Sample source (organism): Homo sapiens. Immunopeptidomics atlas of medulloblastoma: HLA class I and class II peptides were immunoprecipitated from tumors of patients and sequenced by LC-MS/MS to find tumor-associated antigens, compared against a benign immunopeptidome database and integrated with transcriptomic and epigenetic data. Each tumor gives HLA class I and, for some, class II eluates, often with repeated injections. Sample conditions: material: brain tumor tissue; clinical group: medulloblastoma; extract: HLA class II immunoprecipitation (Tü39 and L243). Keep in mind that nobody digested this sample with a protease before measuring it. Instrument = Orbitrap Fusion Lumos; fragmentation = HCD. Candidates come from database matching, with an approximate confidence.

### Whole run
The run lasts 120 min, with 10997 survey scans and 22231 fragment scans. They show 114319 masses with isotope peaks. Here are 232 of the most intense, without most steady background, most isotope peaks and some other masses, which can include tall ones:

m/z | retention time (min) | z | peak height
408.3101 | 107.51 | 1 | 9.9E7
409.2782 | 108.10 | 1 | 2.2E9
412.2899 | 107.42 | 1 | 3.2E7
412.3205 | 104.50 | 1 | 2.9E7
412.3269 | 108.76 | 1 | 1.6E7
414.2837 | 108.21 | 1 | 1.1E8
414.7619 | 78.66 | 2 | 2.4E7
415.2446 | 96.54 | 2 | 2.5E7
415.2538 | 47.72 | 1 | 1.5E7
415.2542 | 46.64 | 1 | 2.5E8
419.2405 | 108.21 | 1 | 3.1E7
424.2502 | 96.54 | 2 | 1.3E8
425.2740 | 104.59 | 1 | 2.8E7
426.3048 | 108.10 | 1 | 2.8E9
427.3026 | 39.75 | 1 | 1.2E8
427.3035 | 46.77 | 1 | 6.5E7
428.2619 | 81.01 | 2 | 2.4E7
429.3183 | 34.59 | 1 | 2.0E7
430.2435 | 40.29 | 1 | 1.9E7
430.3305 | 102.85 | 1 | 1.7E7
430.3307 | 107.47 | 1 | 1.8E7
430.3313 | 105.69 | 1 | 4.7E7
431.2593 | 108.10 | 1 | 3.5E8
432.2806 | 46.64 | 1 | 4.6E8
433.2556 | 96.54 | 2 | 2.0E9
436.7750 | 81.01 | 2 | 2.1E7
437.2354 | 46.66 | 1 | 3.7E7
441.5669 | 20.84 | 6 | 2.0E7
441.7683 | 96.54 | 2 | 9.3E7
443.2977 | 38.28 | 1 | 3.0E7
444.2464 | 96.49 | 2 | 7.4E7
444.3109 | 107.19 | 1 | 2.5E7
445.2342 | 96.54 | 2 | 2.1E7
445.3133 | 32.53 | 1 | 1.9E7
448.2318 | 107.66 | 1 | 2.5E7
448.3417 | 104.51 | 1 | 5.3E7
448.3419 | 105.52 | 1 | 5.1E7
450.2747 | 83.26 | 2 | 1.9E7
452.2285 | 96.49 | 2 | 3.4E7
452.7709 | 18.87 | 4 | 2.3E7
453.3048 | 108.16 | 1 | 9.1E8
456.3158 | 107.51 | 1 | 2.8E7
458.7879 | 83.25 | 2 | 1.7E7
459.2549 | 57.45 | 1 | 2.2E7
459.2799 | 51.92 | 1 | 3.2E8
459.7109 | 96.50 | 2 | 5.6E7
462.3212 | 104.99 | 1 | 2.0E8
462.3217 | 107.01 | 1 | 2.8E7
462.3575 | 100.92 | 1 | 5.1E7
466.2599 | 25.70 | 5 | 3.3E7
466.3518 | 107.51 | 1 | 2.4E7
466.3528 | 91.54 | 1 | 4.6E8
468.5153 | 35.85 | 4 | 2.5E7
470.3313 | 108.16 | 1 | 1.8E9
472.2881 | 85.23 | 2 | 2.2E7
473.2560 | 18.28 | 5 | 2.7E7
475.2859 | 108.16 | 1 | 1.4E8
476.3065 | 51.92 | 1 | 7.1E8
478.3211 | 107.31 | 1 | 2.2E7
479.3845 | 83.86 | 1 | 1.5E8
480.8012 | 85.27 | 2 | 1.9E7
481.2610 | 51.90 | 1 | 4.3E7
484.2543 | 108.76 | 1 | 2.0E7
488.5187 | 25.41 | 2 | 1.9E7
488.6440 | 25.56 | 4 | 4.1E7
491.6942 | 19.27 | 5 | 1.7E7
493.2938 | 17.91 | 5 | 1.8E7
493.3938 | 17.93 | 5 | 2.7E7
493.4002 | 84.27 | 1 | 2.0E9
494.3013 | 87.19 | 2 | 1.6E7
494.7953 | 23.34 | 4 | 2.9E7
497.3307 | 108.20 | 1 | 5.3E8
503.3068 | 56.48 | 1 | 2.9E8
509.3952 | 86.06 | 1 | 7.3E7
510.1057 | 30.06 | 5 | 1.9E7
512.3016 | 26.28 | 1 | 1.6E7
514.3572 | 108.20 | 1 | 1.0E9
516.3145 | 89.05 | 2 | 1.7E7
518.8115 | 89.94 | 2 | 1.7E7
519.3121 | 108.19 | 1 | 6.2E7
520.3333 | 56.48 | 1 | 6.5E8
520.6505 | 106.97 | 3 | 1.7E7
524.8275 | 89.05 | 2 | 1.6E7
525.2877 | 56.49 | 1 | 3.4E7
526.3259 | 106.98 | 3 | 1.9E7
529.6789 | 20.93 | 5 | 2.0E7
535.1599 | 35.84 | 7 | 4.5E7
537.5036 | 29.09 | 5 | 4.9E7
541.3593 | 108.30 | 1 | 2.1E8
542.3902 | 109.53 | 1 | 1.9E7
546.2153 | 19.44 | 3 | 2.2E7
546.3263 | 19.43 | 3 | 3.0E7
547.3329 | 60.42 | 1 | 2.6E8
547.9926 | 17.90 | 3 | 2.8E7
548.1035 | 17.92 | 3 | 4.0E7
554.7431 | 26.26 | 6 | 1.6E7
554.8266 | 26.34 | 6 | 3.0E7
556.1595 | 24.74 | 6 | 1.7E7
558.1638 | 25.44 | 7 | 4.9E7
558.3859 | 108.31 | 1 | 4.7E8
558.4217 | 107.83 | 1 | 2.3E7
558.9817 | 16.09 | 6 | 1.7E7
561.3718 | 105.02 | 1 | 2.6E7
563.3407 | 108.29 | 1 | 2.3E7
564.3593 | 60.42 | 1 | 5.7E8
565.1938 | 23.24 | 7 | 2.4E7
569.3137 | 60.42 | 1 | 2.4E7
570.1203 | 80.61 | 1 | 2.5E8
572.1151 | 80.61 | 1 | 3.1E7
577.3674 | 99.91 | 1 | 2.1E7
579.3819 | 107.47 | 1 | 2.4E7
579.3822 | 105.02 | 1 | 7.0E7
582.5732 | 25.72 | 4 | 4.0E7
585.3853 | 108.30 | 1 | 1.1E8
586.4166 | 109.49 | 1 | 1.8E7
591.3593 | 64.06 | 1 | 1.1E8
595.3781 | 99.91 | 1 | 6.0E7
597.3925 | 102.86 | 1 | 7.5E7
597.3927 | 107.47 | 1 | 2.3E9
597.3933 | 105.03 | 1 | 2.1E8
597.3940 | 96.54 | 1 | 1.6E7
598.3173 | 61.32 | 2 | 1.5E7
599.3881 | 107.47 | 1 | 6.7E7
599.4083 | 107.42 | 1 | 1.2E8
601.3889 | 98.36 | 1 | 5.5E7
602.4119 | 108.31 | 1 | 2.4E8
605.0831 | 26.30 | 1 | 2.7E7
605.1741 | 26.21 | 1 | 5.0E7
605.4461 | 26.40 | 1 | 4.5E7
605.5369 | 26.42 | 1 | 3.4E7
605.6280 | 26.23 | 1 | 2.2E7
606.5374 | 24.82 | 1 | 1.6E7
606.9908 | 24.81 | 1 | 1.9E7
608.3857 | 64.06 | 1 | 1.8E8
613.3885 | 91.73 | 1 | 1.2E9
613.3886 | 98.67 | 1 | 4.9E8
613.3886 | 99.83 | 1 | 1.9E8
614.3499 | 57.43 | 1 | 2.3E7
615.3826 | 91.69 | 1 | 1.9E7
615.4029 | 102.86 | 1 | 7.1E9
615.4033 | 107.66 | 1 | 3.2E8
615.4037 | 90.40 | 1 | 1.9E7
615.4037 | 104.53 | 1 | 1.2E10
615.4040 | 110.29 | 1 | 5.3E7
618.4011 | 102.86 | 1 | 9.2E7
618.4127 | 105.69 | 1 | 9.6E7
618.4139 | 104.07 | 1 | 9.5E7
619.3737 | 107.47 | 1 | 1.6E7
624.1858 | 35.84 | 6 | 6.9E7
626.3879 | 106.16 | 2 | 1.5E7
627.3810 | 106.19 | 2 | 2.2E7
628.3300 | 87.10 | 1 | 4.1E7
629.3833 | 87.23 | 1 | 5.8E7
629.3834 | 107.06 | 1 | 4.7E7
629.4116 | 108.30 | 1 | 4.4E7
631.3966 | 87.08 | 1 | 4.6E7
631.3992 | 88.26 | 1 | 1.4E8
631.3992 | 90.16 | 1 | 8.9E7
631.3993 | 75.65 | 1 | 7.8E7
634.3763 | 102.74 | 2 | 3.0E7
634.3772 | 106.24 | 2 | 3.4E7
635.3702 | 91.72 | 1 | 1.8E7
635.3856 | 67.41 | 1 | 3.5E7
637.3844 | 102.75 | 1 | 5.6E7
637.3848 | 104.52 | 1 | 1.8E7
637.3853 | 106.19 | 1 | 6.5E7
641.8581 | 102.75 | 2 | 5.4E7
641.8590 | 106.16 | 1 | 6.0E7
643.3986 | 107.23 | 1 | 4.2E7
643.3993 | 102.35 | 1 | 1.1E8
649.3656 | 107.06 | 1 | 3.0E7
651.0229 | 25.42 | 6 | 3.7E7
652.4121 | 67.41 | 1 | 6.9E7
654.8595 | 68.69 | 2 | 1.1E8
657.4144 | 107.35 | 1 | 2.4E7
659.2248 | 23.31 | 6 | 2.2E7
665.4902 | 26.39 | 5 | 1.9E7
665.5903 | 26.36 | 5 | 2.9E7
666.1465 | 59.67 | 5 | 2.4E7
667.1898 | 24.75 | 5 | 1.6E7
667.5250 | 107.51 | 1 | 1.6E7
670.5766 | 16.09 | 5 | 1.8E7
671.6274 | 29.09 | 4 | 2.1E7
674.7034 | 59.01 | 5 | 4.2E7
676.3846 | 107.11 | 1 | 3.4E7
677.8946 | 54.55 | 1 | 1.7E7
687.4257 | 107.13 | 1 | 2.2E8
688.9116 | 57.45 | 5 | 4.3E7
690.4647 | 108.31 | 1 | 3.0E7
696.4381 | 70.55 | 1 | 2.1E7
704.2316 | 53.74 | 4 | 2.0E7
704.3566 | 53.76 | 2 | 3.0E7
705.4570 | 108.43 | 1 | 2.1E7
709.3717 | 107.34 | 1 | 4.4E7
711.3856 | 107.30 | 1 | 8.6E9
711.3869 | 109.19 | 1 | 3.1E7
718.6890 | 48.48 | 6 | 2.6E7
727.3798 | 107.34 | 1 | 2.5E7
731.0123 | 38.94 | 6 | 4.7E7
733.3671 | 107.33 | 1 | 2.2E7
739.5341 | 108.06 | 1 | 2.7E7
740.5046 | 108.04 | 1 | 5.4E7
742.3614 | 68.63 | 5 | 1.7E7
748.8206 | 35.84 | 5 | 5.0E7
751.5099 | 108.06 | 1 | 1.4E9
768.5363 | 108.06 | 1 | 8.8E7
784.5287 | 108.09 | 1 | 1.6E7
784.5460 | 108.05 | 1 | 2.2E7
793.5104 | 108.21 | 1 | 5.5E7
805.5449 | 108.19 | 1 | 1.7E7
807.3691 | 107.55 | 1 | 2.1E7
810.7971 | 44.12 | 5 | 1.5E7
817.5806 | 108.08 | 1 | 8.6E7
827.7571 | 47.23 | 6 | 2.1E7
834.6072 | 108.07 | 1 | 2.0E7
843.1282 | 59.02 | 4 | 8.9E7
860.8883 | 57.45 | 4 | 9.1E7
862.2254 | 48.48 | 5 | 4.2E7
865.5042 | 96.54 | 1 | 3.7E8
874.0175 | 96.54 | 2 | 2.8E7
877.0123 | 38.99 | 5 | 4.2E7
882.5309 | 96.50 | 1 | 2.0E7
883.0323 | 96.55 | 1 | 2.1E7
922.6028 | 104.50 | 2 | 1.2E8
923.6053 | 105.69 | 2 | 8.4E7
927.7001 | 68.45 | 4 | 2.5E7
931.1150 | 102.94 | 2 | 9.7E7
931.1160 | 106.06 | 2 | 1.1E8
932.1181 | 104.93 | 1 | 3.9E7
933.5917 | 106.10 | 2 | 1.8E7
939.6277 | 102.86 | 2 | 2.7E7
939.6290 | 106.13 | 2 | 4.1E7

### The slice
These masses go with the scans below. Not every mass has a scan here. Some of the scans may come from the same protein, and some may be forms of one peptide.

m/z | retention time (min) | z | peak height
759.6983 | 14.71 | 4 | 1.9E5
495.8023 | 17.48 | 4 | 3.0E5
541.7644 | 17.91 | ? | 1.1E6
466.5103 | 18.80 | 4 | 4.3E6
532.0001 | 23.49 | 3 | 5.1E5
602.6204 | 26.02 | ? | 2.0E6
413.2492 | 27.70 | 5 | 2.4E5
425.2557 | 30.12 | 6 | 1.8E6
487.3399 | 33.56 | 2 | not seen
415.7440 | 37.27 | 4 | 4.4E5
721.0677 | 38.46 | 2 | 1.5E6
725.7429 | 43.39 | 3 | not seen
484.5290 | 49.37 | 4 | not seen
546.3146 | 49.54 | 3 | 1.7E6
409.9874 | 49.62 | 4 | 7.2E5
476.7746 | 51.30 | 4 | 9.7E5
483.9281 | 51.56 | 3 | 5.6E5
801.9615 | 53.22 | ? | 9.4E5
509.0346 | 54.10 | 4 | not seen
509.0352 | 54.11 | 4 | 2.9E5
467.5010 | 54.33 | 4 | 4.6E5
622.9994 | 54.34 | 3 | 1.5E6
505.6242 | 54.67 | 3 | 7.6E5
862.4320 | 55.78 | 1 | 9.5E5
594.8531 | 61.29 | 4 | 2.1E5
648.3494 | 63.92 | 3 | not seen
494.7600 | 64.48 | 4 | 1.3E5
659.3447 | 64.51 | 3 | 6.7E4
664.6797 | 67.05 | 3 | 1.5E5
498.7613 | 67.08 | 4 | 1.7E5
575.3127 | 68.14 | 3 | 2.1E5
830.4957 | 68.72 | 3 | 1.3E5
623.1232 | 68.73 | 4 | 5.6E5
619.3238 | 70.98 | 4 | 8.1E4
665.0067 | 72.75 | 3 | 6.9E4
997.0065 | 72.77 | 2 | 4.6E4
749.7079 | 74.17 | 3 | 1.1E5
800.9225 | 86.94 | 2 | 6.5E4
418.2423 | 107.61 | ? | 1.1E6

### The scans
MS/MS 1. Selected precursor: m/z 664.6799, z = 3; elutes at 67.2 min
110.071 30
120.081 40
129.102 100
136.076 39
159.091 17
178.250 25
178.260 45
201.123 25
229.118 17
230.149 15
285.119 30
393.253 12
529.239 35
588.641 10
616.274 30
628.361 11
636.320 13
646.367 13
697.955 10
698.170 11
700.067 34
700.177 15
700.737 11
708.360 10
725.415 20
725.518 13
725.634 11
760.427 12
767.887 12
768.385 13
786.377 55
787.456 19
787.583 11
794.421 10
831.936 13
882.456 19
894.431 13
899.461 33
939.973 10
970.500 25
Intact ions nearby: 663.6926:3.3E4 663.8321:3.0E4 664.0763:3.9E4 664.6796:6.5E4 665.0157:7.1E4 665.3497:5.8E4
Peptide call: IDTKSYWKALGISPFHE
Match confidence: confident
From: Transthyretin (TTR, P02766)
Fragment ions:
| m/z | ion |
|---|---|
| 110.07 | Imm-H |
| 120.08 | Imm-F |
| 136.08 | Imm-Y |
| 159.09 | Imm-W |
| 201.12 | a_2 |
| 229.12 | b_2 |
| 230.15 | int(TK) |
| 285.12 | y_2 |
| 529.24 | y_4 |
| 588.64 | y_15 3+ |
| 616.27 | y_5 |
| 708.36 | b_6 |
| 767.89 | y_13 2+ |
| 768.39 | y_13 2+ M+1 |
| 786.38 | y_7 |
| 831.94 | y_14 2+ |
| 882.46 | y_15 2+ |
| 894.43 | b_7 |
| 899.46 | y_8 |
| 939.97 | y_16 2+ |
| 970.50 | y_9 |

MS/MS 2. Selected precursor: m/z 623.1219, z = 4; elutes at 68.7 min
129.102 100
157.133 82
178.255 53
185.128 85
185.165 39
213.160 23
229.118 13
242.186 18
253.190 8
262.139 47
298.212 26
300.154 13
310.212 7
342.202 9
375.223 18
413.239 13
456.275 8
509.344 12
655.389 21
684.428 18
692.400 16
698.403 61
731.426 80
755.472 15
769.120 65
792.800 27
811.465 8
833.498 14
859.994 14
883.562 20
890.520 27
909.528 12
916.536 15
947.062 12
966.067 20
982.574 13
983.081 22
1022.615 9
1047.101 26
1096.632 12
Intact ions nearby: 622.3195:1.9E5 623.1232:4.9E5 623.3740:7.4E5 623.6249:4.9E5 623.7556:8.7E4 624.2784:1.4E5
Peptide call: LAIVEALNGKEVAAQVKAPLVLKD
Match confidence: confident
From: Parkinson disease protein 7 (PARK7, Q99497)
Fragment ions:
| m/z | ion |
|---|---|
| 157.13 | a_2 |
| 185.13 | b_2 |
| 185.17 | int(IV-CO) |
| 213.16 | int(IV) |
| 229.12 | int(VE) |
| 242.19 | int(LK) |
| 262.14 | y_2 |
| 298.21 | b_3 |
| 300.15 | int(VEA) |
| 310.21 | int(PLV) |
| 342.20 | int(IVE) |
| 375.22 | y_3 |
| 413.24 | int(AIVE) |
| 655.39 | y_19 3+ |
| 684.43 | y_6 |
| 698.40 | y_20 3+ |
| 731.43 | y_21 3+ |
| 755.47 | y_7 |
| 769.12 | y_22 3+ |
| 792.80 | y_23 3+ |
| 833.50 | y_16 2+ |
| 883.56 | y_8 |
| 890.52 | y_17 2+ |
| 947.06 | y_18 2+ |
| 982.57 | y_19 2+ |
| 983.08 | y_19 2+ M+1 |
| 1047.10 | y_20 2+ |
| 1096.63 | y_21 2+ |

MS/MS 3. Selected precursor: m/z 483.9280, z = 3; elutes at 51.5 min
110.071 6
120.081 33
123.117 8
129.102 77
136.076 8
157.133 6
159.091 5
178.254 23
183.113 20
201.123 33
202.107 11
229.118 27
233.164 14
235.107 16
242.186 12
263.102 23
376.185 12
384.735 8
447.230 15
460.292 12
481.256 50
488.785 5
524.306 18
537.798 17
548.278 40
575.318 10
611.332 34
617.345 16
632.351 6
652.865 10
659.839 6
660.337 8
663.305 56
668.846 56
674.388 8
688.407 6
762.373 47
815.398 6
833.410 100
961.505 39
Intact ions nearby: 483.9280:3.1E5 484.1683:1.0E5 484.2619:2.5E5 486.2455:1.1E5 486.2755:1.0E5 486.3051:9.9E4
Peptide call: LDFLKAVDTNRAS
Match confidence: confident
From: Plexin domain-containing protein 2 (PLXDC2, Q6UX71)
Fragment ions:
| m/z | ion |
|---|---|
| 120.08 | Imm-F |
| 201.12 | a_2 |
| 229.12 | b_2 |
| 235.11 | int(DF-CO) |
| 242.19 | int(LK) |
| 263.10 | int(DF) |
| 376.19 | b_3 |
| 447.23 | y_4 |
| 460.29 | int(FLKA) |
| 481.26 | y_9 2+ |
| 537.80 | y_10 2+ |
| 548.28 | y_5 |
| 611.33 | y_11 2+ |
| 659.84 | y_12-H2O 2+ |
| 660.34 | y_12-NH3 2+ |
| 663.31 | y_6 |
| 668.85 | y_12 2+ |
| 688.41 | b_6 |
| 762.37 | y_7 |
| 815.40 | y_8-H2O |
| 833.41 | y_8 |
| 961.51 | y_9 |

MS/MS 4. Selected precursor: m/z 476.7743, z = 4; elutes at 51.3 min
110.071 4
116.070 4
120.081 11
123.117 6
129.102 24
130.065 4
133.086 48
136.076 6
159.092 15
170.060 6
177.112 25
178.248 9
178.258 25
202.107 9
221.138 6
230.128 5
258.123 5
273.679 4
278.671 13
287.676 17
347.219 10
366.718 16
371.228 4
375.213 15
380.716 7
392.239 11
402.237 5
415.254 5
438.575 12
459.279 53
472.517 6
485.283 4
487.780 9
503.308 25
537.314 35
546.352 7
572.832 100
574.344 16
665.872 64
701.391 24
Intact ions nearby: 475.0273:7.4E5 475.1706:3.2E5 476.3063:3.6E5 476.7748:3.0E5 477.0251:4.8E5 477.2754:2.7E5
Peptide call: RAFKAWAVARLSQRFP
Match confidence: fairly confident
From: Albumin (ALB, P02768)
Fragment ions:
| m/z | ion |
|---|---|
| 116.07 | y_1 |
| 120.08 | Imm-F |
| 159.09 | Imm-W |
| 230.13 | int(AW-CO) |
| 258.12 | int(AW) |
| 278.67 | b_5-H2O 2+ |
| 287.68 | b_5 2+ |
| 347.22 | a_3 |
| 375.21 | b_3 |
| 380.72 | b_6 2+ |
| 472.52 | prec-NH3 4+ |
| 485.28 | int(RLSQ) |
| 487.78 | y_8 2+ |
| 503.31 | b_4 |
| 537.31 | y_9 2+ |
| 546.35 | a_5 |
| 572.83 | y_10 2+ |
| 574.34 | b_5 |
| 665.87 | y_11 2+ |
| 701.39 | y_12 2+ |

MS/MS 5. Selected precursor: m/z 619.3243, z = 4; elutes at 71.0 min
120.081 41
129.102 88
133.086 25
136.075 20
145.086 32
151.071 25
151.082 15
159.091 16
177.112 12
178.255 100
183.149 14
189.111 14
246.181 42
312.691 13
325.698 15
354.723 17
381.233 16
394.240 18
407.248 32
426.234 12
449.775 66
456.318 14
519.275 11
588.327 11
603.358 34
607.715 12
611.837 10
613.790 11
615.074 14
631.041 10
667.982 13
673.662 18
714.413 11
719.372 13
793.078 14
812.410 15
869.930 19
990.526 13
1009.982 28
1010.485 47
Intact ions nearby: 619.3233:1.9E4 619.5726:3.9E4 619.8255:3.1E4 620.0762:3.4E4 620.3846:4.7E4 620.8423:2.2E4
Peptide call: PPSAKAAIDWFDGKEFSGNPIKV
Match confidence: fairly confident
From: RNA-binding protein FUS (FUS, P35637)
Fragment ions:
| m/z | ion |
|---|---|
| 120.08 | Imm-F |
| 159.09 | Imm-W |
| 246.18 | y_2 |
| 426.23 | b_9 2+ |
| 456.32 | y_4 |
| 519.28 | b_10 2+ |
| 588.33 | y_11 2+ |
| 615.07 | prec-NH3 4+ |
| 673.66 | b_19 3+ |
| 714.41 | y_7 |
| 719.37 | y_13 2+ |
| 793.08 | y_22 3+ |
| 812.41 | y_14 2+ |
| 869.93 | y_15 2+ |
| 990.53 | y_9 |
| 1009.98 | b_19 2+ |
| 1010.49 | b_19 2+ M+1 |

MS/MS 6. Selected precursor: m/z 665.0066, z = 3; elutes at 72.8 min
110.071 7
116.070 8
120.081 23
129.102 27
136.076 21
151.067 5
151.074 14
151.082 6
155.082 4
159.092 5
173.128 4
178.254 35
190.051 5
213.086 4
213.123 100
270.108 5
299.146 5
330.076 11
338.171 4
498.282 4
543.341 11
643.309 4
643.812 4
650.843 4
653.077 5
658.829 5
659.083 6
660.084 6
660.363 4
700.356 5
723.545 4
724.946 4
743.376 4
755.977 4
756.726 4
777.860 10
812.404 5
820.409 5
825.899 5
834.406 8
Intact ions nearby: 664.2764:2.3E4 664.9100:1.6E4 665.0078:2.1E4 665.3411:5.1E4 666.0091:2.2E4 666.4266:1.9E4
Peptide call: GPDPSSPAFRIEDANLIPP
Match confidence: fairly confident
From: Thrombospondin-1 (THBS1, P07996)
Fragment ions:
| m/z | ion |
|---|---|
| 116.07 | y_1 |
| 120.08 | Imm-F |
| 155.08 | b_2 |
| 213.09 | int(PD) |
| 213.12 | y_2 |
| 270.11 | b_3 |
| 777.86 | b_15 2+ |
| 825.90 | b_16-NH3 2+ |
| 834.41 | b_16 2+ |

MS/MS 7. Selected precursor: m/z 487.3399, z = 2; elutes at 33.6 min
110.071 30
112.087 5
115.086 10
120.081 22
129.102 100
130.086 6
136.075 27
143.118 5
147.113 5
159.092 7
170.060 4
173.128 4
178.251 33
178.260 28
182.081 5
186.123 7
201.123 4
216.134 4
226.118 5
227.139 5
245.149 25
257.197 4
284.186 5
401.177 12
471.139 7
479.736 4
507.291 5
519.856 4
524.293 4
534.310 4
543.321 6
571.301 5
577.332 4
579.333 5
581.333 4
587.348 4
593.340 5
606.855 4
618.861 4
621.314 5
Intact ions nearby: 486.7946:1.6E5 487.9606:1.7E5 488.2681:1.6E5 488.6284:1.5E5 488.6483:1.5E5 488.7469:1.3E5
Peptide call: no confident match

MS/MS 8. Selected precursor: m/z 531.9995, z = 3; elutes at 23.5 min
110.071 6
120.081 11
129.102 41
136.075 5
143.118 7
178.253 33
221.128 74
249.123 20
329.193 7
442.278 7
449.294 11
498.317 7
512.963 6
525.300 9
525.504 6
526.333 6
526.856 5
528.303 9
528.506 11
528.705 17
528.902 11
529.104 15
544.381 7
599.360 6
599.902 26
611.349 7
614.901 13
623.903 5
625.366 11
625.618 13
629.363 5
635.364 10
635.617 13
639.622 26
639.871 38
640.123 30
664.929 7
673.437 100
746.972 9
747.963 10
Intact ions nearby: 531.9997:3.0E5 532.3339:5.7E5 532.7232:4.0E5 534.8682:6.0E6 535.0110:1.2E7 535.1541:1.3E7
Peptide call: TFFGVKNKKKIGKV
Match confidence: fairly confident
From: Ribonuclease H2 subunit B (RNASEH2B, Q5TBB1)
Fragment ions:
| m/z | ion |
|---|---|
| 120.08 | Imm-F |
| 221.13 | a_2 |
| 249.12 | b_2 |
| 449.29 | y_8-NH3 2+ |
| 498.32 | y_13 3+ |
| 544.38 | y_5 |
| 599.90 | y_11 2+ |
| 664.93 | y_12-NH3 2+ |
| 673.44 | y_12 2+ |
| 746.97 | y_13 2+ |

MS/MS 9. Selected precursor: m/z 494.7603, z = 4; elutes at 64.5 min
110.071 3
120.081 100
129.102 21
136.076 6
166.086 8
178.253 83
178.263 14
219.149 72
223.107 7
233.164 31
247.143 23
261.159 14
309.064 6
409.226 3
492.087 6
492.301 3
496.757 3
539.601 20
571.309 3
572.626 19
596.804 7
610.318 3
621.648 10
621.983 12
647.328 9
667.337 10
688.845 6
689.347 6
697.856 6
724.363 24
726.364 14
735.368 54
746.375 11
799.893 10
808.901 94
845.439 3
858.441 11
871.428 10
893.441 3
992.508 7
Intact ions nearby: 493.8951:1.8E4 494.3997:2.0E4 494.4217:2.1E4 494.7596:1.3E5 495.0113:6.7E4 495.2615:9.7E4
Peptide call: IFVFGFRTHFGGGKTTGF
Match confidence: confident
From: Small ribosomal subunit protein eS24 (RPS24, P62847)
Fragment ions:
| m/z | ion |
|---|---|
| 110.07 | Imm-H |
| 120.08 | Imm-F |
| 166.09 | y_1 |
| 219.15 | int(FV-CO) |
| 223.11 | y_2 |
| 233.16 | a_2 |
| 247.14 | int(FV) |
| 261.16 | b_2 |
| 539.60 | y_15 3+ |
| 572.63 | y_16 3+ |
| 610.32 | y_6 |
| 621.65 | y_17 3+ |
| 621.98 | y_17 3+ M+1 |
| 667.34 | y_7 |
| 697.86 | y_13-H2O 2+ |
| 724.36 | y_8 |
| 726.36 | y_14-H2O 2+ |
| 735.37 | y_14 2+ |
| 799.89 | y_15-H2O 2+ |
| 808.90 | y_15 2+ |
| 858.44 | y_16 2+ |
| 871.43 | y_9 |

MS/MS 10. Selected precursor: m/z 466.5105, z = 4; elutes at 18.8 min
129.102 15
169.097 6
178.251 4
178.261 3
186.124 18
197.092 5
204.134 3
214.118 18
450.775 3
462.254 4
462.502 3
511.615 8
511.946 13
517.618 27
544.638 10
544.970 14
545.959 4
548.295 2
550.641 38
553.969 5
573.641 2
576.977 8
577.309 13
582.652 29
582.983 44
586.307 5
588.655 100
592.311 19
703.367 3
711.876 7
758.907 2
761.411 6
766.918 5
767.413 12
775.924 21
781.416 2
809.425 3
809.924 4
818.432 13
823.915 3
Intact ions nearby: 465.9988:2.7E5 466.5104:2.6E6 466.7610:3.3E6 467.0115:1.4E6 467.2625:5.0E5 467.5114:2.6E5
Peptide call: no reliable match

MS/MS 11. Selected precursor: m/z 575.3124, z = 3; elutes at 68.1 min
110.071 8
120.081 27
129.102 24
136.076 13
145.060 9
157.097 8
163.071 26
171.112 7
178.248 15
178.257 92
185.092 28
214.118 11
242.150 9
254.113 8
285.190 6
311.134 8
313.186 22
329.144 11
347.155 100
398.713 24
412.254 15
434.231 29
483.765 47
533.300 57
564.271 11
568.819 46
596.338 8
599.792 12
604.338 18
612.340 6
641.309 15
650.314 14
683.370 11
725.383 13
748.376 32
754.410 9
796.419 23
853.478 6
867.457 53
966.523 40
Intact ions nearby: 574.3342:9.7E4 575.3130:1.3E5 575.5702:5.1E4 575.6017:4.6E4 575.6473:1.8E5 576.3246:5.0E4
Peptide call: [Acetyl]-AASKPVEAAVVAAAVPSSG
Match confidence: confident
From: Mitochondrial import receptor subunit TOM70 (TOMM70, O94826)
Fragment ions:
| m/z | ion |
|---|---|
| 145.06 | y_2-H2O |
| 157.10 | a_2 |
| 163.07 | y_2 |
| 171.11 | int(AV) |
| 185.09 | b_2 |
| 214.12 | int(AAA) |
| 242.15 | int(AAV) |
| 254.11 | b_3-H2O |
| 313.19 | int(SKP) |
| 329.14 | y_4-H2O |
| 347.16 | y_4 |
| 398.71 | b_8 2+ |
| 412.25 | int(SKPV) |
| 434.23 | b_9 2+ |
| 483.77 | b_10 2+ |
| 533.30 | b_11 2+ |
| 568.82 | b_12 2+ |
| 596.34 | b_6 |
| 604.34 | b_13 2+ |
| 725.38 | b_7 |
| 796.42 | b_8 |
| 867.46 | b_9 |
| 966.52 | b_10 |

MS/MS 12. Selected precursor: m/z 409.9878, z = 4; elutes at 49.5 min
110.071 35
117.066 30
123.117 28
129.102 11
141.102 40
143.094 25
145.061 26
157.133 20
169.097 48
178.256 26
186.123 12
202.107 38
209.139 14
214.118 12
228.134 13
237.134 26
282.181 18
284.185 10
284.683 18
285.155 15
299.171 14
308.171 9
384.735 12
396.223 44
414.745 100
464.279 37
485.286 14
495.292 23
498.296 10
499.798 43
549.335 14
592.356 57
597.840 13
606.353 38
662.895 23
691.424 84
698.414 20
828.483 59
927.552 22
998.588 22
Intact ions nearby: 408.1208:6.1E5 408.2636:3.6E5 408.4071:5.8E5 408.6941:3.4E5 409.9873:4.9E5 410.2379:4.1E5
Peptide call: GSPAINVAVHVFRKAA
Match confidence: confident
From: Transthyretin (TTR, P02766)
Fragment ions:
| m/z | ion |
|---|---|
| 110.07 | Imm-H |
| 117.07 | a_2 |
| 141.10 | int(PA-CO) |
| 145.06 | b_2 |
| 169.10 | int(PA) |
| 209.14 | int(VH-CO) |
| 214.12 | a_3 |
| 228.13 | int(IN) |
| 237.13 | int(VH) |
| 282.18 | int(PAI) |
| 285.16 | int(NVA) |
| 299.17 | int(AIN) |
| 308.17 | int(AVH) |
| 396.22 | int(PAIN) |
| 414.75 | y_7 2+ |
| 464.28 | y_8 2+ |
| 495.29 | int(PAINV) |
| 498.30 | y_14 3+ |
| 499.80 | y_9 2+ |
| 549.34 | y_10 2+ |
| 592.36 | y_5 |
| 597.84 | y_11-NH3 2+ |
| 606.35 | y_11 2+ |
| 662.90 | y_12 2+ |
| 691.42 | y_6 |
| 698.41 | y_13 2+ |
| 828.48 | y_7 |
| 927.55 | y_8 |
| 998.59 | y_9 |

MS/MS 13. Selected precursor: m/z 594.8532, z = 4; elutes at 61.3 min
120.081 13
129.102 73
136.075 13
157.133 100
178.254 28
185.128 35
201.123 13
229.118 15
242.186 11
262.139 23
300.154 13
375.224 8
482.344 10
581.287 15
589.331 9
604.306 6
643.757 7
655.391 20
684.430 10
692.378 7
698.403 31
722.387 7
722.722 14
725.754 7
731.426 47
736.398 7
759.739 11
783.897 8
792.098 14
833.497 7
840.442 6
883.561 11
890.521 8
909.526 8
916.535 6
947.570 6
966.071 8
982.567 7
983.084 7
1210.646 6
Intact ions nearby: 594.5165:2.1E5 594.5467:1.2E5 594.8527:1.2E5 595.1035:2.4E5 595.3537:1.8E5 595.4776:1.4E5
Compared with scan 2, the neutral mass is about 113.07 Da lighter. Shared peaks include that scan's y_3, y_6, y_8, y_16 2+, y_17 2+, y_19 3+, y_20 3+ and y_21 3+.
Peptide call: AIVEALNGKEVAAQVKAPLVLKD
Match confidence: fairly confident
From: Parkinson disease protein 7 (PARK7, Q99497)
Fragment ions:
| m/z | ion |
|---|---|
| 157.13 | a_2 |
| 185.13 | b_2 |
| 201.12 | int(VE-CO) |
| 229.12 | int(VE) |
| 242.19 | int(LK) |
| 262.14 | y_2 |
| 300.15 | int(VEA) |
| 375.22 | y_3 |
| 589.33 | b_12-H2O 2+ |
| 655.39 | y_19 3+ |
| 684.43 | y_6 |
| 698.40 | y_20 3+ |
| 731.43 | y_21 3+ |
| 833.50 | y_16 2+ |
| 883.56 | y_8 |
| 890.52 | y_17 2+ |

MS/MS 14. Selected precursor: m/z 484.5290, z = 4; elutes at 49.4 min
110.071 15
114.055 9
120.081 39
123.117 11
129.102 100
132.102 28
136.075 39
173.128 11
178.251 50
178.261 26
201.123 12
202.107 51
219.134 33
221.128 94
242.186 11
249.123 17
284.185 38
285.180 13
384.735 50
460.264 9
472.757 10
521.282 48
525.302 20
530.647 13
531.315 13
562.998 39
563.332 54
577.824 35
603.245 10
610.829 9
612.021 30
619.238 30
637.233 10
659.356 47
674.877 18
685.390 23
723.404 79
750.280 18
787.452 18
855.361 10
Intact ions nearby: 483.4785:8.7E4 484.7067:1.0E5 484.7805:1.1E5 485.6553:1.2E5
Peptide call: TFLKKYLYEIARRHP
Match confidence: confident
From: Albumin (ALB, P02768)
Fragment ions:
| m/z | ion |
|---|---|
| 110.07 | Imm-H |
| 120.08 | Imm-F |
| 136.08 | Imm-Y |
| 221.13 | a_2 |
| 242.19 | int(LK) |
| 249.12 | b_2 |
| 521.28 | y_8 2+ |
| 525.30 | y_12 3+ |
| 563.00 | y_13 3+ |
| 563.33 | y_13 3+ M+1 |
| 577.82 | y_9 2+ |
| 612.02 | y_14 3+ |
| 659.36 | y_10 2+ |
| 723.40 | y_11 2+ |
| 787.45 | y_12 2+ |

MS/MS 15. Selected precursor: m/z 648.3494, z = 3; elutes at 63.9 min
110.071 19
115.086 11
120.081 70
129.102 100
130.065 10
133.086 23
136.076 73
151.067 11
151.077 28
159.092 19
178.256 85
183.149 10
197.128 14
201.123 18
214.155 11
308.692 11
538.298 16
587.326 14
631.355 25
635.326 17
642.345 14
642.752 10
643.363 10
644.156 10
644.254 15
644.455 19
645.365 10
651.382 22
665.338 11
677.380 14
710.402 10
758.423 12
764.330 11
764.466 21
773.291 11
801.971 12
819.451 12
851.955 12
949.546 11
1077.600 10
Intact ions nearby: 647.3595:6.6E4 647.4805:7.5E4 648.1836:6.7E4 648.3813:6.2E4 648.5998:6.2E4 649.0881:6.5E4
Peptide call: QLGEYKFQNALLVRYT
Match confidence: fairly confident
From: Albumin (ALB, P02768)
Fragment ions:
| m/z | ion |
|---|---|
| 120.08 | Imm-F |
| 136.08 | Imm-Y |
| 214.16 | a_2 |
| 538.30 | y_4 |
| 642.35 | prec-H2O 3+ |
| 651.38 | y_5 |
| 758.42 | y_12 2+ |
| 764.47 | y_6 |
| 949.55 | y_8 |
| 1077.60 | y_9 |

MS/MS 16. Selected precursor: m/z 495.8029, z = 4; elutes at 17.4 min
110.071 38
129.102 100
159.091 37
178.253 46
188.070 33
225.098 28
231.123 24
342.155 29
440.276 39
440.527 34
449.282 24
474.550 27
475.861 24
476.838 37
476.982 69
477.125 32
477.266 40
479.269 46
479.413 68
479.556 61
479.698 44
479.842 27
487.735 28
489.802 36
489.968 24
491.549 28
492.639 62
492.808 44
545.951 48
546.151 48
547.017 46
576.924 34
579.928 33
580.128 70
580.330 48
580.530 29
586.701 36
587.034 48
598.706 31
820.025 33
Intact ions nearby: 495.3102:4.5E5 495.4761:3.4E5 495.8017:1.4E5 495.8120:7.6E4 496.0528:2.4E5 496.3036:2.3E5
Peptide call: ARGPKKHLKRVAAPKHW
Match confidence: tentative
From: Small ribosomal subunit protein eS4, X isoform (RPS4X, P62701) (or a close relative), if the peptide is right
Fragment ions:
| m/z | ion |
|---|---|
| 110.07 | Imm-H |
| 159.09 | Imm-W |
| 342.16 | y_2 |
| 491.55 | prec-NH3 4+ |
| 547.02 | b_15 3+ |
| 820.03 | b_15 2+ |

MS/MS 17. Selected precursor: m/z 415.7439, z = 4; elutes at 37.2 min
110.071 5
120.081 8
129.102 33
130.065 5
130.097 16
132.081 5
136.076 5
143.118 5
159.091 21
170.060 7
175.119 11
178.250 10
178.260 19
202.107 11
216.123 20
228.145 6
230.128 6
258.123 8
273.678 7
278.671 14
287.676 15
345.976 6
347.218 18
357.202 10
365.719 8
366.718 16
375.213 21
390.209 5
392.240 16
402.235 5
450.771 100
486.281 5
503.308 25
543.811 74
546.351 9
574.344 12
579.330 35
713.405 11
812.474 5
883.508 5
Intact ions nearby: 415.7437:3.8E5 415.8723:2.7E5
Compared with scan 4, the neutral mass is about 244.12 Da lighter. Shared peaks include that scan's b_3, b_4, b_5 and b_5 2+. Shifted by that mass, divided by the ion's charge: that scan's y_8 2+ to 365.72 (y_6 2+ here), y_10 2+ to 450.77 (y_8 2+ here), y_11 2+ to 543.81 (y_9 2+ here).
Peptide call: RAFKAWAVARLSQR
Match confidence: confident
From: Albumin (ALB, P02768)
Fragment ions:
| m/z | ion |
|---|---|
| 120.08 | Imm-F |
| 159.09 | Imm-W |
| 175.12 | y_1 |
| 228.15 | b_2 |
| 230.13 | int(AW-CO) |
| 258.12 | int(AW) |
| 278.67 | b_5-H2O 2+ |
| 287.68 | b_5 2+ |
| 347.22 | a_3 |
| 357.20 | b_3-H2O |
| 365.72 | y_6 2+ |
| 375.21 | b_3 |
| 390.21 | y_3 |
| 450.77 | y_8 2+ |
| 486.28 | b_4-NH3 |
| 503.31 | b_4 |
| 543.81 | y_9 2+ |
| 546.35 | a_5 |
| 574.34 | b_5 |
| 713.41 | y_6-NH3 |
| 812.47 | y_7-NH3 |
| 883.51 | y_8-NH3 |

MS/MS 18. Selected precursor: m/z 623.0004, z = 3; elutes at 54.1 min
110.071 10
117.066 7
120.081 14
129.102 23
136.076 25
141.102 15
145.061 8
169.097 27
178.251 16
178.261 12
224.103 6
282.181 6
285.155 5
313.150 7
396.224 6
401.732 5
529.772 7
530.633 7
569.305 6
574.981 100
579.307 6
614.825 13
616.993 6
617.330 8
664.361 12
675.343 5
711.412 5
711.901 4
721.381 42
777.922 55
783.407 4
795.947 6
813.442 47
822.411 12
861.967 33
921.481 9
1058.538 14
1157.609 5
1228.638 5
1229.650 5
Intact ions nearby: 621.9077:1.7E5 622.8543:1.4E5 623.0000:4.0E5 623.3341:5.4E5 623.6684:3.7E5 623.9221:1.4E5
Compared with scan 12, this peptide measures about 230.06 Da heavier. Recurring here: that scan's b_2. Shifted by that mass, divided by the ion's charge: scan 12's y_5 to 822.41 (y_7 here), y_6 to 921.48 (y_8 here), y_7 to 1058.54 (y_9 here), y_7 2+ to 529.77 (y_9 2+ here), y_8 to 1157.61 (y_10 here).
Peptide call: GSPAINVAVHVFRKAADD
Match confidence: confident
From: Transthyretin (TTR, P02766)
Fragment ions:
| m/z | ion |
|---|---|
| 110.07 | Imm-H |
| 117.07 | a_2 |
| 120.08 | Imm-F |
| 141.10 | int(PA-CO) |
| 145.06 | b_2 |
| 169.10 | int(PA) |
| 224.10 | b_3-H2O |
| 282.18 | int(PAI) |
| 285.16 | a_4 |
| 313.15 | b_4 |
| 396.22 | int(PAIN) |
| 529.77 | y_9 2+ |
| 574.98 | y_16 3+ |
| 579.31 | y_10 2+ |
| 614.83 | y_11 2+ |
| 616.99 | prec-H2O 3+ |
| 617.33 | prec-H2O 3+ M+1 |
| 664.36 | y_12 2+ |
| 675.34 | y_6 |
| 721.38 | y_13 2+ |
| 777.92 | y_14 2+ |
| 813.44 | y_15 2+ |
| 822.41 | y_7 |
| 861.97 | y_16 2+ |
| 921.48 | y_8 |
| 1058.54 | y_9 |
| 1157.61 | y_10 |
| 1228.64 | y_11 |
| 1229.65 | y_11 M+1 |

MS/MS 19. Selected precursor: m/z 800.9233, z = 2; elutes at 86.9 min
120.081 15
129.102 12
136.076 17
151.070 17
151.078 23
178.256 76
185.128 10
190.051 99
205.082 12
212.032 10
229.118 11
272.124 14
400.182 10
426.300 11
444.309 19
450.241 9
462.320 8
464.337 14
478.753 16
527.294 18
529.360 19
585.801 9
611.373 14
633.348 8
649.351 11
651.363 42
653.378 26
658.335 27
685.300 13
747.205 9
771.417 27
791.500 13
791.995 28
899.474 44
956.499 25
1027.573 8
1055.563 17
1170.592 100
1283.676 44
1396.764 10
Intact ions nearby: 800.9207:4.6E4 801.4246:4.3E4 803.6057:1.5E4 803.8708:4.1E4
Peptide call: DARALMLQGVDLLAD
Match confidence: confident
From: 60 kDa heat shock protein, mitochondrial (HSPD1, P10809)
Fragment ions:
| m/z | ion |
|---|---|
| 185.13 | int(AL) |
| 205.08 | y_2 |
| 229.12 | int(DL) |
| 272.12 | int(GVD) |
| 400.18 | int(QGVD) |
| 450.24 | b_8 2+ |
| 478.75 | b_9 2+ |
| 527.29 | b_5 |
| 585.80 | b_11 2+ |
| 658.34 | b_6 |
| 771.42 | b_7 |
| 899.47 | b_8 |
| 956.50 | b_9 |
| 1027.57 | a_10 |
| 1055.56 | b_10 |
| 1170.59 | b_11 |
| 1283.68 | b_12 |
| 1396.76 | b_13 |

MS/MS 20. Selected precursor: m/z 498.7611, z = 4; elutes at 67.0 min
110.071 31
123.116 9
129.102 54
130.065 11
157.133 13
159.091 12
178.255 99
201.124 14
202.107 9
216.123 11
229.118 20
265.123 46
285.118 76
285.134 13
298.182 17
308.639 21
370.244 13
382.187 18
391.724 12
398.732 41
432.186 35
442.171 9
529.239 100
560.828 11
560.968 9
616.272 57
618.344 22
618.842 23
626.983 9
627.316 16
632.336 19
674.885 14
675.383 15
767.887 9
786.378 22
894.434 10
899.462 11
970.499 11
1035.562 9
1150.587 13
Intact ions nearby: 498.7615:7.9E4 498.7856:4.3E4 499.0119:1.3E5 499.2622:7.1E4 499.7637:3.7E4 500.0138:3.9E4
The same neutral mass as scan 1, in a different charge state and at about the same time. The peaks in common include scan 1's b_7, y_2, y_4, y_5, y_7, y_8, y_9 and y_13 2+.
Peptide call: IDTKSYWKALGISPFHE
Match confidence: confident
From: Transthyretin (TTR, P02766)
Fragment ions:
| m/z | ion |
|---|---|
| 110.07 | Imm-H |
| 159.09 | Imm-W |
| 201.12 | a_2 |
| 229.12 | b_2 |
| 265.12 | y_4 2+ |
| 285.12 | y_2 |
| 285.13 | int(FH) |
| 308.64 | y_5 2+ |
| 370.24 | int(KALG) |
| 382.19 | int(PFH) |
| 432.19 | y_3 |
| 529.24 | y_4 |
| 616.27 | y_5 |
| 626.98 | y_16 3+ |
| 627.32 | y_16 3+ M+1 |
| 632.34 | b_11 2+ |
| 767.89 | y_13 2+ |
| 786.38 | y_7 |
| 894.43 | b_7 |
| 899.46 | y_8 |
| 970.50 | y_9 |

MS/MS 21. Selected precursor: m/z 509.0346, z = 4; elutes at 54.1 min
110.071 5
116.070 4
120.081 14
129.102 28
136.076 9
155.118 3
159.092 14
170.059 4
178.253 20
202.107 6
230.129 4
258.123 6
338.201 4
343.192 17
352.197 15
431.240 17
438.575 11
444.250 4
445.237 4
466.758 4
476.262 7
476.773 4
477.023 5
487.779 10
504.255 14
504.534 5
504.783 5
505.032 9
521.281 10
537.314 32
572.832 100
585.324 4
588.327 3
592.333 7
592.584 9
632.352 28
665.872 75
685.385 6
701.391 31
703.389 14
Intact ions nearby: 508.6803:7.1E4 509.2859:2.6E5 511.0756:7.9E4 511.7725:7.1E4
Compared with scan 4, the neutral mass is about 129.04 Da heavier. The peaks in common include scan 4's y_1, y_8 2+, y_9 2+, y_10 2+, y_11 2+ and y_12 2+. Shifted by that mass, divided by the ion's charge: that scan's b_3 to 504.26 (b_4 here), b_4 to 632.35 (b_5 here), b_5 to 703.39 (b_6 here), b_5 2+ to 352.20 (b_6 2+ here), b_6 2+ to 445.24 (b_7 2+ here).
Peptide call: ERAFKAWAVARLSQRFP
Match confidence: fairly confident
From: Albumin (ALB, P02768)
Fragment ions:
| m/z | ion |
|---|---|
| 116.07 | y_1 |
| 120.08 | Imm-F |
| 159.09 | Imm-W |
| 230.13 | int(AW-CO) |
| 258.12 | int(AW) |
| 343.19 | b_6-H2O 2+ |
| 352.20 | b_6 2+ |
| 444.25 | y_11 3+ |
| 445.24 | b_7 2+ |
| 476.26 | a_4 |
| 476.77 | y_16 4+ |
| 477.02 | y_16 4+ M+1 |
| 487.78 | y_8 2+ |
| 504.26 | b_4 |
| 504.53 | prec-H2O 4+ |
| 504.78 | prec-NH3 4+ |
| 505.03 | prec-NH3 4+ M+1 |
| 521.28 | b_9-H2O 2+ |
| 537.31 | y_9 2+ |
| 572.83 | y_10 2+ |
| 632.35 | b_5 |
| 665.87 | y_11 2+ |
| 701.39 | y_12 2+ |
| 703.39 | b_6 |

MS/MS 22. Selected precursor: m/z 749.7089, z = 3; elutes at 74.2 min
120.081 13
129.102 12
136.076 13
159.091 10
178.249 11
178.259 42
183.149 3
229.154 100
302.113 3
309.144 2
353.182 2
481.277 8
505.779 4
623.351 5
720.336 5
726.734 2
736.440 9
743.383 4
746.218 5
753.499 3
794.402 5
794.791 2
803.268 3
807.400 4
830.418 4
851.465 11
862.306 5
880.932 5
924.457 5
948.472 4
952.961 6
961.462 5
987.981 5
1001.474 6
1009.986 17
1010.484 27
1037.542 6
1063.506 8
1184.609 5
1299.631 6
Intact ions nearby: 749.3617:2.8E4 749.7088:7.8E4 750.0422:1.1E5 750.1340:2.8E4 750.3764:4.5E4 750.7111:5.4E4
Peptide call: PPSAKAAIDWFDGKEFSGNPI
Match confidence: confident
From: RNA-binding protein FUS (FUS, P35637)
Fragment ions:
| m/z | ion |
|---|---|
| 120.08 | Imm-F |
| 159.09 | Imm-W |
| 229.15 | y_2 |
| 302.11 | int(DW) |
| 353.18 | b_4 |
| 481.28 | b_5 |
| 623.35 | b_7 |
| 736.44 | b_8 |
| 807.40 | b_15 2+ |
| 851.47 | b_9 |
| 880.93 | b_16 2+ |
| 924.46 | b_17 2+ |
| 948.47 | y_9 |
| 952.96 | b_18 2+ |
| 1001.47 | b_19-NH3 2+ |
| 1009.99 | b_19 2+ |
| 1010.48 | b_19 2+ M+1 |
| 1037.54 | b_10 |
| 1063.51 | y_10 |
| 1184.61 | b_11 |
| 1299.63 | b_12 |

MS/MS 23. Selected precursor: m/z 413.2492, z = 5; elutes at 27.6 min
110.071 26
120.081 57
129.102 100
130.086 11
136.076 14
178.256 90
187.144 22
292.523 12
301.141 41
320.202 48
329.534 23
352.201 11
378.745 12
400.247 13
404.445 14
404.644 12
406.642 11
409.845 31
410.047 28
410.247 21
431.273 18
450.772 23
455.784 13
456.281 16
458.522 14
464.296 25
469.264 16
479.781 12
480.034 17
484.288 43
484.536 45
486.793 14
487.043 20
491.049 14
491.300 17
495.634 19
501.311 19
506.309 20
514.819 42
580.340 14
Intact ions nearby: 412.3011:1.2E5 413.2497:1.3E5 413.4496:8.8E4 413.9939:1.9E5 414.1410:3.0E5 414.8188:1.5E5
Peptide call: TIRTRKFMTNRLLQRK
Match confidence: fairly confident
From: Small ribosomal subunit protein eS24 (RPS24, P62847)
Fragment ions:
| m/z | ion |
|---|---|
| 120.08 | Imm-F |
| 129.10 | y_1-H2O |
| 130.09 | y_1-NH3 |
| 187.14 | a_2 |
| 378.75 | b_6 2+ |
| 409.85 | prec-NH3 5+ |
| 410.05 | prec-NH3 5+ M+1 |
| 410.25 | prec-NH3 5+ M+2 |
| 431.27 | y_3 |
| 455.78 | y_7-NH3 2+ |
| 464.30 | y_7 2+ |
| 469.26 | b_11 3+ |
| 506.31 | y_8-NH3 2+ |
| 514.82 | y_8 2+ |
| 580.34 | y_9 2+ |

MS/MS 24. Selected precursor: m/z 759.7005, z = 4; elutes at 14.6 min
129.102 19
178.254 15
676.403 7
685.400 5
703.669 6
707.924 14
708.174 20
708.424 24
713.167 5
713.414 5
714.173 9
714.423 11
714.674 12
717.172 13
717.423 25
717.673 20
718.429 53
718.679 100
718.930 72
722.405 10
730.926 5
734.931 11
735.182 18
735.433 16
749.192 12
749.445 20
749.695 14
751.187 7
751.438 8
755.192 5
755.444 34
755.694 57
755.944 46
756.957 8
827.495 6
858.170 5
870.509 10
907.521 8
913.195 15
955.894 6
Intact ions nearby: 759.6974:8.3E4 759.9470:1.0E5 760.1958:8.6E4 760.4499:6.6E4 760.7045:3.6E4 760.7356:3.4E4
Peptide call: VAKQEKKKKKTGRAKRRMQYNRRF
Match confidence: tentative
From: Ubiquitin-like FUBI-ribosomal protein eS30 fusion protein (FAU, P62861), if the peptide is right
Fragment ions:
| m/z | ion |
|---|---|
| 717.17 | y_22 4+ |
| 717.42 | y_22 4+ M+1 |
| 717.67 | y_22 4+ M+2 |
| 734.93 | y_23 4+ |
| 735.18 | y_23 4+ M+1 |
| 735.43 | y_23 4+ M+2 |
| 755.19 | prec-H2O 4+ |
| 755.44 | prec-NH3 4+ |
| 755.69 | prec-NH3 4+ M+1 |
| 755.94 | prec-NH3 4+ M+2 |
| 827.50 | y_19 3+ |
| 870.51 | y_20 3+ |
| 913.20 | y_21 3+ |
| 955.89 | y_22 3+ |

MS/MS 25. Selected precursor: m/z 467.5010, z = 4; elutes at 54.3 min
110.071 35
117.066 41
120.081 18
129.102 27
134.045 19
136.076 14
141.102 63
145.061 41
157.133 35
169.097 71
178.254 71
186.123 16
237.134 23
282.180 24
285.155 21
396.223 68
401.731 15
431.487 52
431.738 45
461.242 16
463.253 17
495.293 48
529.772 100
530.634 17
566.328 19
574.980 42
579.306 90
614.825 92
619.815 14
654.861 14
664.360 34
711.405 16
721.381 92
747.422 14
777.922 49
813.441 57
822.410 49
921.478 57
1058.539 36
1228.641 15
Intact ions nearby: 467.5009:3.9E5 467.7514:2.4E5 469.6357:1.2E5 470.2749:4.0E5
Same neutral mass as scan 18, in a different charge state and at about the same time. Shared peaks include scan 18's y_10 2+, y_11, y_11 2+, y_12 2+, y_13 2+, y_14 2+, y_15 2+ and y_16 3+.
Peptide call: GSPAINVAVHVFRKAADD
Match confidence: confident
From: Transthyretin (TTR, P02766)
Fragment ions:
| m/z | ion |
|---|---|
| 110.07 | Imm-H |
| 117.07 | a_2 |
| 120.08 | Imm-F |
| 134.05 | y_1 |
| 141.10 | int(PA-CO) |
| 145.06 | b_2 |
| 169.10 | int(PA) |
| 237.13 | int(VH) |
| 282.18 | int(PAI) |
| 285.16 | int(NVA) |
| 396.22 | int(PAIN) |
| 431.49 | y_16 4+ |
| 431.74 | y_16 4+ M+1 |
| 461.24 | y_8 2+ |
| 495.29 | int(PAINV) |
| 529.77 | y_9 2+ |
| 566.33 | int(PAINVA) |
| 574.98 | y_16 3+ |
| 579.31 | y_10 2+ |
| 614.83 | y_11 2+ |
| 664.36 | y_12 2+ |
| 721.38 | y_13 2+ |
| 777.92 | y_14 2+ |
| 813.44 | y_15 2+ |
| 822.41 | y_7 |
| 921.48 | y_8 |
| 1058.54 | y_9 |
| 1228.64 | y_11 |

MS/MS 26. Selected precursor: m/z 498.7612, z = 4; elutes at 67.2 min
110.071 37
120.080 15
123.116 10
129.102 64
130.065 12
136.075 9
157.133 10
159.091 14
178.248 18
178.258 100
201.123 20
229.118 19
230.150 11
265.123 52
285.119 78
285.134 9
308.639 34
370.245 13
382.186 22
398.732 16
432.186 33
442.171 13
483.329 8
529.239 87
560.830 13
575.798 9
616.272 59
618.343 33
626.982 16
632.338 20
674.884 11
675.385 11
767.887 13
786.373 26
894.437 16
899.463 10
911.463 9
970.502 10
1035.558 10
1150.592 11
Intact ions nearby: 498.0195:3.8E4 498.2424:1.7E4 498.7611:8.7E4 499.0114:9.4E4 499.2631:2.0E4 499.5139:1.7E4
The same precursor as scan 20 and at about the same time. The peaks in common include that scan's y_4 2+, y_5, y_5 2+, y_7, y_8, y_9, y_13 2+ and y_16 3+.
Peptide call: IDTKSYWKALGISPFHE
Match confidence: confident
From: Transthyretin (TTR, P02766)
Fragment ions:
| m/z | ion |
|---|---|
| 110.07 | Imm-H |
| 120.08 | Imm-F |
| 136.08 | Imm-Y |
| 159.09 | Imm-W |
| 201.12 | a_2 |
| 229.12 | b_2 |
| 230.15 | int(TK) |
| 265.12 | y_4 2+ |
| 285.12 | y_2 |
| 285.13 | int(FH) |
| 308.64 | y_5 2+ |
| 370.25 | int(KALG) |
| 382.19 | int(PFH) |
| 432.19 | y_3 |
| 529.24 | y_4 |
| 616.27 | y_5 |
| 626.98 | y_16 3+ |
| 632.34 | b_11 2+ |
| 767.89 | y_13 2+ |
| 786.37 | y_7 |
| 894.44 | b_7 |
| 899.46 | y_8 |
| 970.50 | y_9 |

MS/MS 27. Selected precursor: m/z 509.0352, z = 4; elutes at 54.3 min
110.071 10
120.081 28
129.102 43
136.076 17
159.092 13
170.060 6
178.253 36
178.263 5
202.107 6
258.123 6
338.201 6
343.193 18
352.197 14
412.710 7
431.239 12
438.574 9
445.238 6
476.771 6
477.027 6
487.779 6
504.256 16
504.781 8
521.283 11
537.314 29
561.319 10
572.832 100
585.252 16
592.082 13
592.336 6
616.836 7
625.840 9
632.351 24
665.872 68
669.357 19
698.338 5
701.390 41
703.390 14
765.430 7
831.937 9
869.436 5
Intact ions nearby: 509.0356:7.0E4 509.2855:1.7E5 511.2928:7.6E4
The same precursor as scan 21 and at about the same time. Shared peaks include that scan's b_6 2+, b_7 2+, y_8 2+, y_9 2+, y_10 2+, y_11 2+, y_12 2+ and y_16 4+.
Peptide call: ERAFKAWAVARLSQRFP
Match confidence: fairly confident
From: Albumin (ALB, P02768)
Fragment ions:
| m/z | ion |
|---|---|
| 120.08 | Imm-F |
| 159.09 | Imm-W |
| 258.12 | int(AW) |
| 343.19 | b_6-H2O 2+ |
| 352.20 | b_6 2+ |
| 445.24 | b_7 2+ |
| 476.77 | y_16 4+ |
| 487.78 | y_8 2+ |
| 504.26 | b_4 |
| 504.78 | prec-NH3 4+ |
| 521.28 | b_9-H2O 2+ |
| 537.31 | y_9 2+ |
| 572.83 | y_10 2+ |
| 632.35 | b_5 |
| 665.87 | y_11 2+ |
| 701.39 | y_12 2+ |
| 703.39 | b_6 |
| 765.43 | y_13 2+ |

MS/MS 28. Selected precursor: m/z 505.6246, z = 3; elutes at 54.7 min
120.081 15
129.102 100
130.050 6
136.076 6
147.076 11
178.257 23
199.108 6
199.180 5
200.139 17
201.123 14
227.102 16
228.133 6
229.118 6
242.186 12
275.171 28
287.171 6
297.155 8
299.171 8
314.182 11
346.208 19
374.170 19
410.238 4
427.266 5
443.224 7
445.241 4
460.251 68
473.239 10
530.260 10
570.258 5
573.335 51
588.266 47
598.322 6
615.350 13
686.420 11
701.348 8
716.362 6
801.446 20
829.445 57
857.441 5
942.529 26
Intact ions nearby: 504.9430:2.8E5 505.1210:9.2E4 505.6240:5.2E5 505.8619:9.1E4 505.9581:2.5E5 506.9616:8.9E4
Peptide call: LKPEFVDIINAKQ
Match confidence: confident
From: Triosephosphate isomerase (TPI1, P60174)
Fragment ions:
| m/z | ion |
|---|---|
| 120.08 | Imm-F |
| 130.05 | y_1-NH3 |
| 147.08 | y_1 |
| 199.11 | int(PE-CO) |
| 200.14 | int(AK) |
| 201.12 | int(DI-CO) |
| 227.10 | int(PE) |
| 228.13 | int(IN) |
| 229.12 | int(DI) |
| 242.19 | b_2 |
| 275.17 | y_2 |
| 287.17 | y_5 2+ |
| 299.17 | b_5-H2O 2+ |
| 314.18 | int(NAK) |
| 346.21 | y_3 |
| 374.17 | int(PEF) |
| 427.27 | int(INAK) |
| 443.22 | y_4-NH3 |
| 460.25 | y_4 |
| 473.24 | int(PEFV) |
| 573.34 | y_5 |
| 588.27 | int(PEFVD) |
| 598.32 | b_5-NH3 |
| 615.35 | b_5 |
| 686.42 | y_6 |
| 701.35 | int(PEFVDI) |
| 801.45 | y_7 |
| 829.45 | b_7 |
| 942.53 | b_8 |

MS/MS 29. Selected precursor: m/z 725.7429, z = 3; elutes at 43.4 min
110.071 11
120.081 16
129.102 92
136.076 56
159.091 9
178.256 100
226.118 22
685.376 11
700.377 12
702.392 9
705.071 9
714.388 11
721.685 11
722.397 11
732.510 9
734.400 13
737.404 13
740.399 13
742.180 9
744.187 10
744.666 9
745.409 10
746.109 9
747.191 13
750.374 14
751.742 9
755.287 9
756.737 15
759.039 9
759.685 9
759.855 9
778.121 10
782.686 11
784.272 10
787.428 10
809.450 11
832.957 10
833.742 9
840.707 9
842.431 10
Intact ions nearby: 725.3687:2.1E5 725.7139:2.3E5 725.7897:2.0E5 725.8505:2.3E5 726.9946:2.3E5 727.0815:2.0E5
Peptide call: no peptide assigned

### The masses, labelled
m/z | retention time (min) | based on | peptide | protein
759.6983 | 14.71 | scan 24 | VAKQEKKKKKTGRAKRRMQYNRRF (uncertain) | FAU, if the peptide is right
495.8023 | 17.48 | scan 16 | ARGPKKHLKRVAAPKHW (uncertain) | RPS4X (or a close relative), if the peptide is right
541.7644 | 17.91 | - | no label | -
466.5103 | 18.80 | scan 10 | no label | -
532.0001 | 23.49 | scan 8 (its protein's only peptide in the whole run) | TFFGVKNKKKIGKV | RNASEH2B (rests on one peptide)
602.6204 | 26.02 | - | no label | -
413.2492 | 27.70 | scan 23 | TIRTRKFMTNRLLQRK | RPS24
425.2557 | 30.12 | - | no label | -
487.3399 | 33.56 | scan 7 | no label | -
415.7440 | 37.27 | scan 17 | RAFKAWAVARLSQR | ALB
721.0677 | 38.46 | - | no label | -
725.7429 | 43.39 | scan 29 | no label | -
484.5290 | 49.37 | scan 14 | TFLKKYLYEIARRHP | ALB
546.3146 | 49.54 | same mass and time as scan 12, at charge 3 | GSPAINVAVHVFRKAA | TTR
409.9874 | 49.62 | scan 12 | GSPAINVAVHVFRKAA | TTR
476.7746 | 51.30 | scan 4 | RAFKAWAVARLSQRFP | ALB
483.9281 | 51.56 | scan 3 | LDFLKAVDTNRAS | PLXDC2
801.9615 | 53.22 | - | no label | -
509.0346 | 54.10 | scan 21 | ERAFKAWAVARLSQRFP | ALB
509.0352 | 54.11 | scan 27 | ERAFKAWAVARLSQRFP | ALB
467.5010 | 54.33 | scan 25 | GSPAINVAVHVFRKAADD | TTR
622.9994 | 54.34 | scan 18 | GSPAINVAVHVFRKAADD | TTR
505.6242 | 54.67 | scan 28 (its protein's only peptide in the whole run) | LKPEFVDIINAKQ | TPI1 (rests on one peptide)
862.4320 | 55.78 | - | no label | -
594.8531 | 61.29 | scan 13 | AIVEALNGKEVAAQVKAPLVLKD | PARK7
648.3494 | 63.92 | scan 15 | QLGEYKFQNALLVRYT | ALB
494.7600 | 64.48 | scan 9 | IFVFGFRTHFGGGKTTGF | RPS24
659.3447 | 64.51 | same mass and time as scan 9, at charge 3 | IFVFGFRTHFGGGKTTGF | RPS24
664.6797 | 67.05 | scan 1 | IDTKSYWKALGISPFHE | TTR
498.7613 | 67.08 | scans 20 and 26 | IDTKSYWKALGISPFHE | TTR
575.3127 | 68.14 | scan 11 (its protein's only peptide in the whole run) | [Acetyl]-AASKPVEAAVVAAAVPSSG | TOMM70 (rests on one peptide)
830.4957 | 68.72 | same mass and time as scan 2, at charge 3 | LAIVEALNGKEVAAQVKAPLVLKD | PARK7
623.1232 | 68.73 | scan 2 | LAIVEALNGKEVAAQVKAPLVLKD | PARK7
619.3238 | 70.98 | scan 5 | PPSAKAAIDWFDGKEFSGNPIKV | FUS
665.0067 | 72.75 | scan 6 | GPDPSSPAFRIEDANLIPP | THBS1
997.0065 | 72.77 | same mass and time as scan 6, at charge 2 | GPDPSSPAFRIEDANLIPP | THBS1
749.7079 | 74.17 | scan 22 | PPSAKAAIDWFDGKEFSGNPI | FUS
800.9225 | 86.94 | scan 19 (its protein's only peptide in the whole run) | DARALMLQGVDLLAD | HSPD1 (rests on one peptide)
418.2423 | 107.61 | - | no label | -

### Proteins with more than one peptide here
- Scans 1, 12, 18, 20, 25 and 26: 3 peptides of Transthyretin (TTR, P02766). These scans cover residues 42-59 and 93-109 of its 147 residues.
- Scans 2 and 13: 2 peptides of Parkinson disease protein 7 (PARK7, Q99497). These scans cover residues 166-189 of its 189 residues.
- Scans 4, 14, 15, 17, 21 and 27: 5 peptides of Albumin (ALB, P02768). These scans cover residues 157-171, 232-248 and 421-436 of its 609 residues.
- Scans 5 and 22: 2 peptides of RNA-binding protein FUS (FUS, P35637). These scans cover residues 344-366 of its 526 residues.
- Scans 9 and 23: 2 peptides of Small ribosomal subunit protein eS24 (RPS24, P62847). These scans cover residues 6-21 and 55-72 of its 133 residues.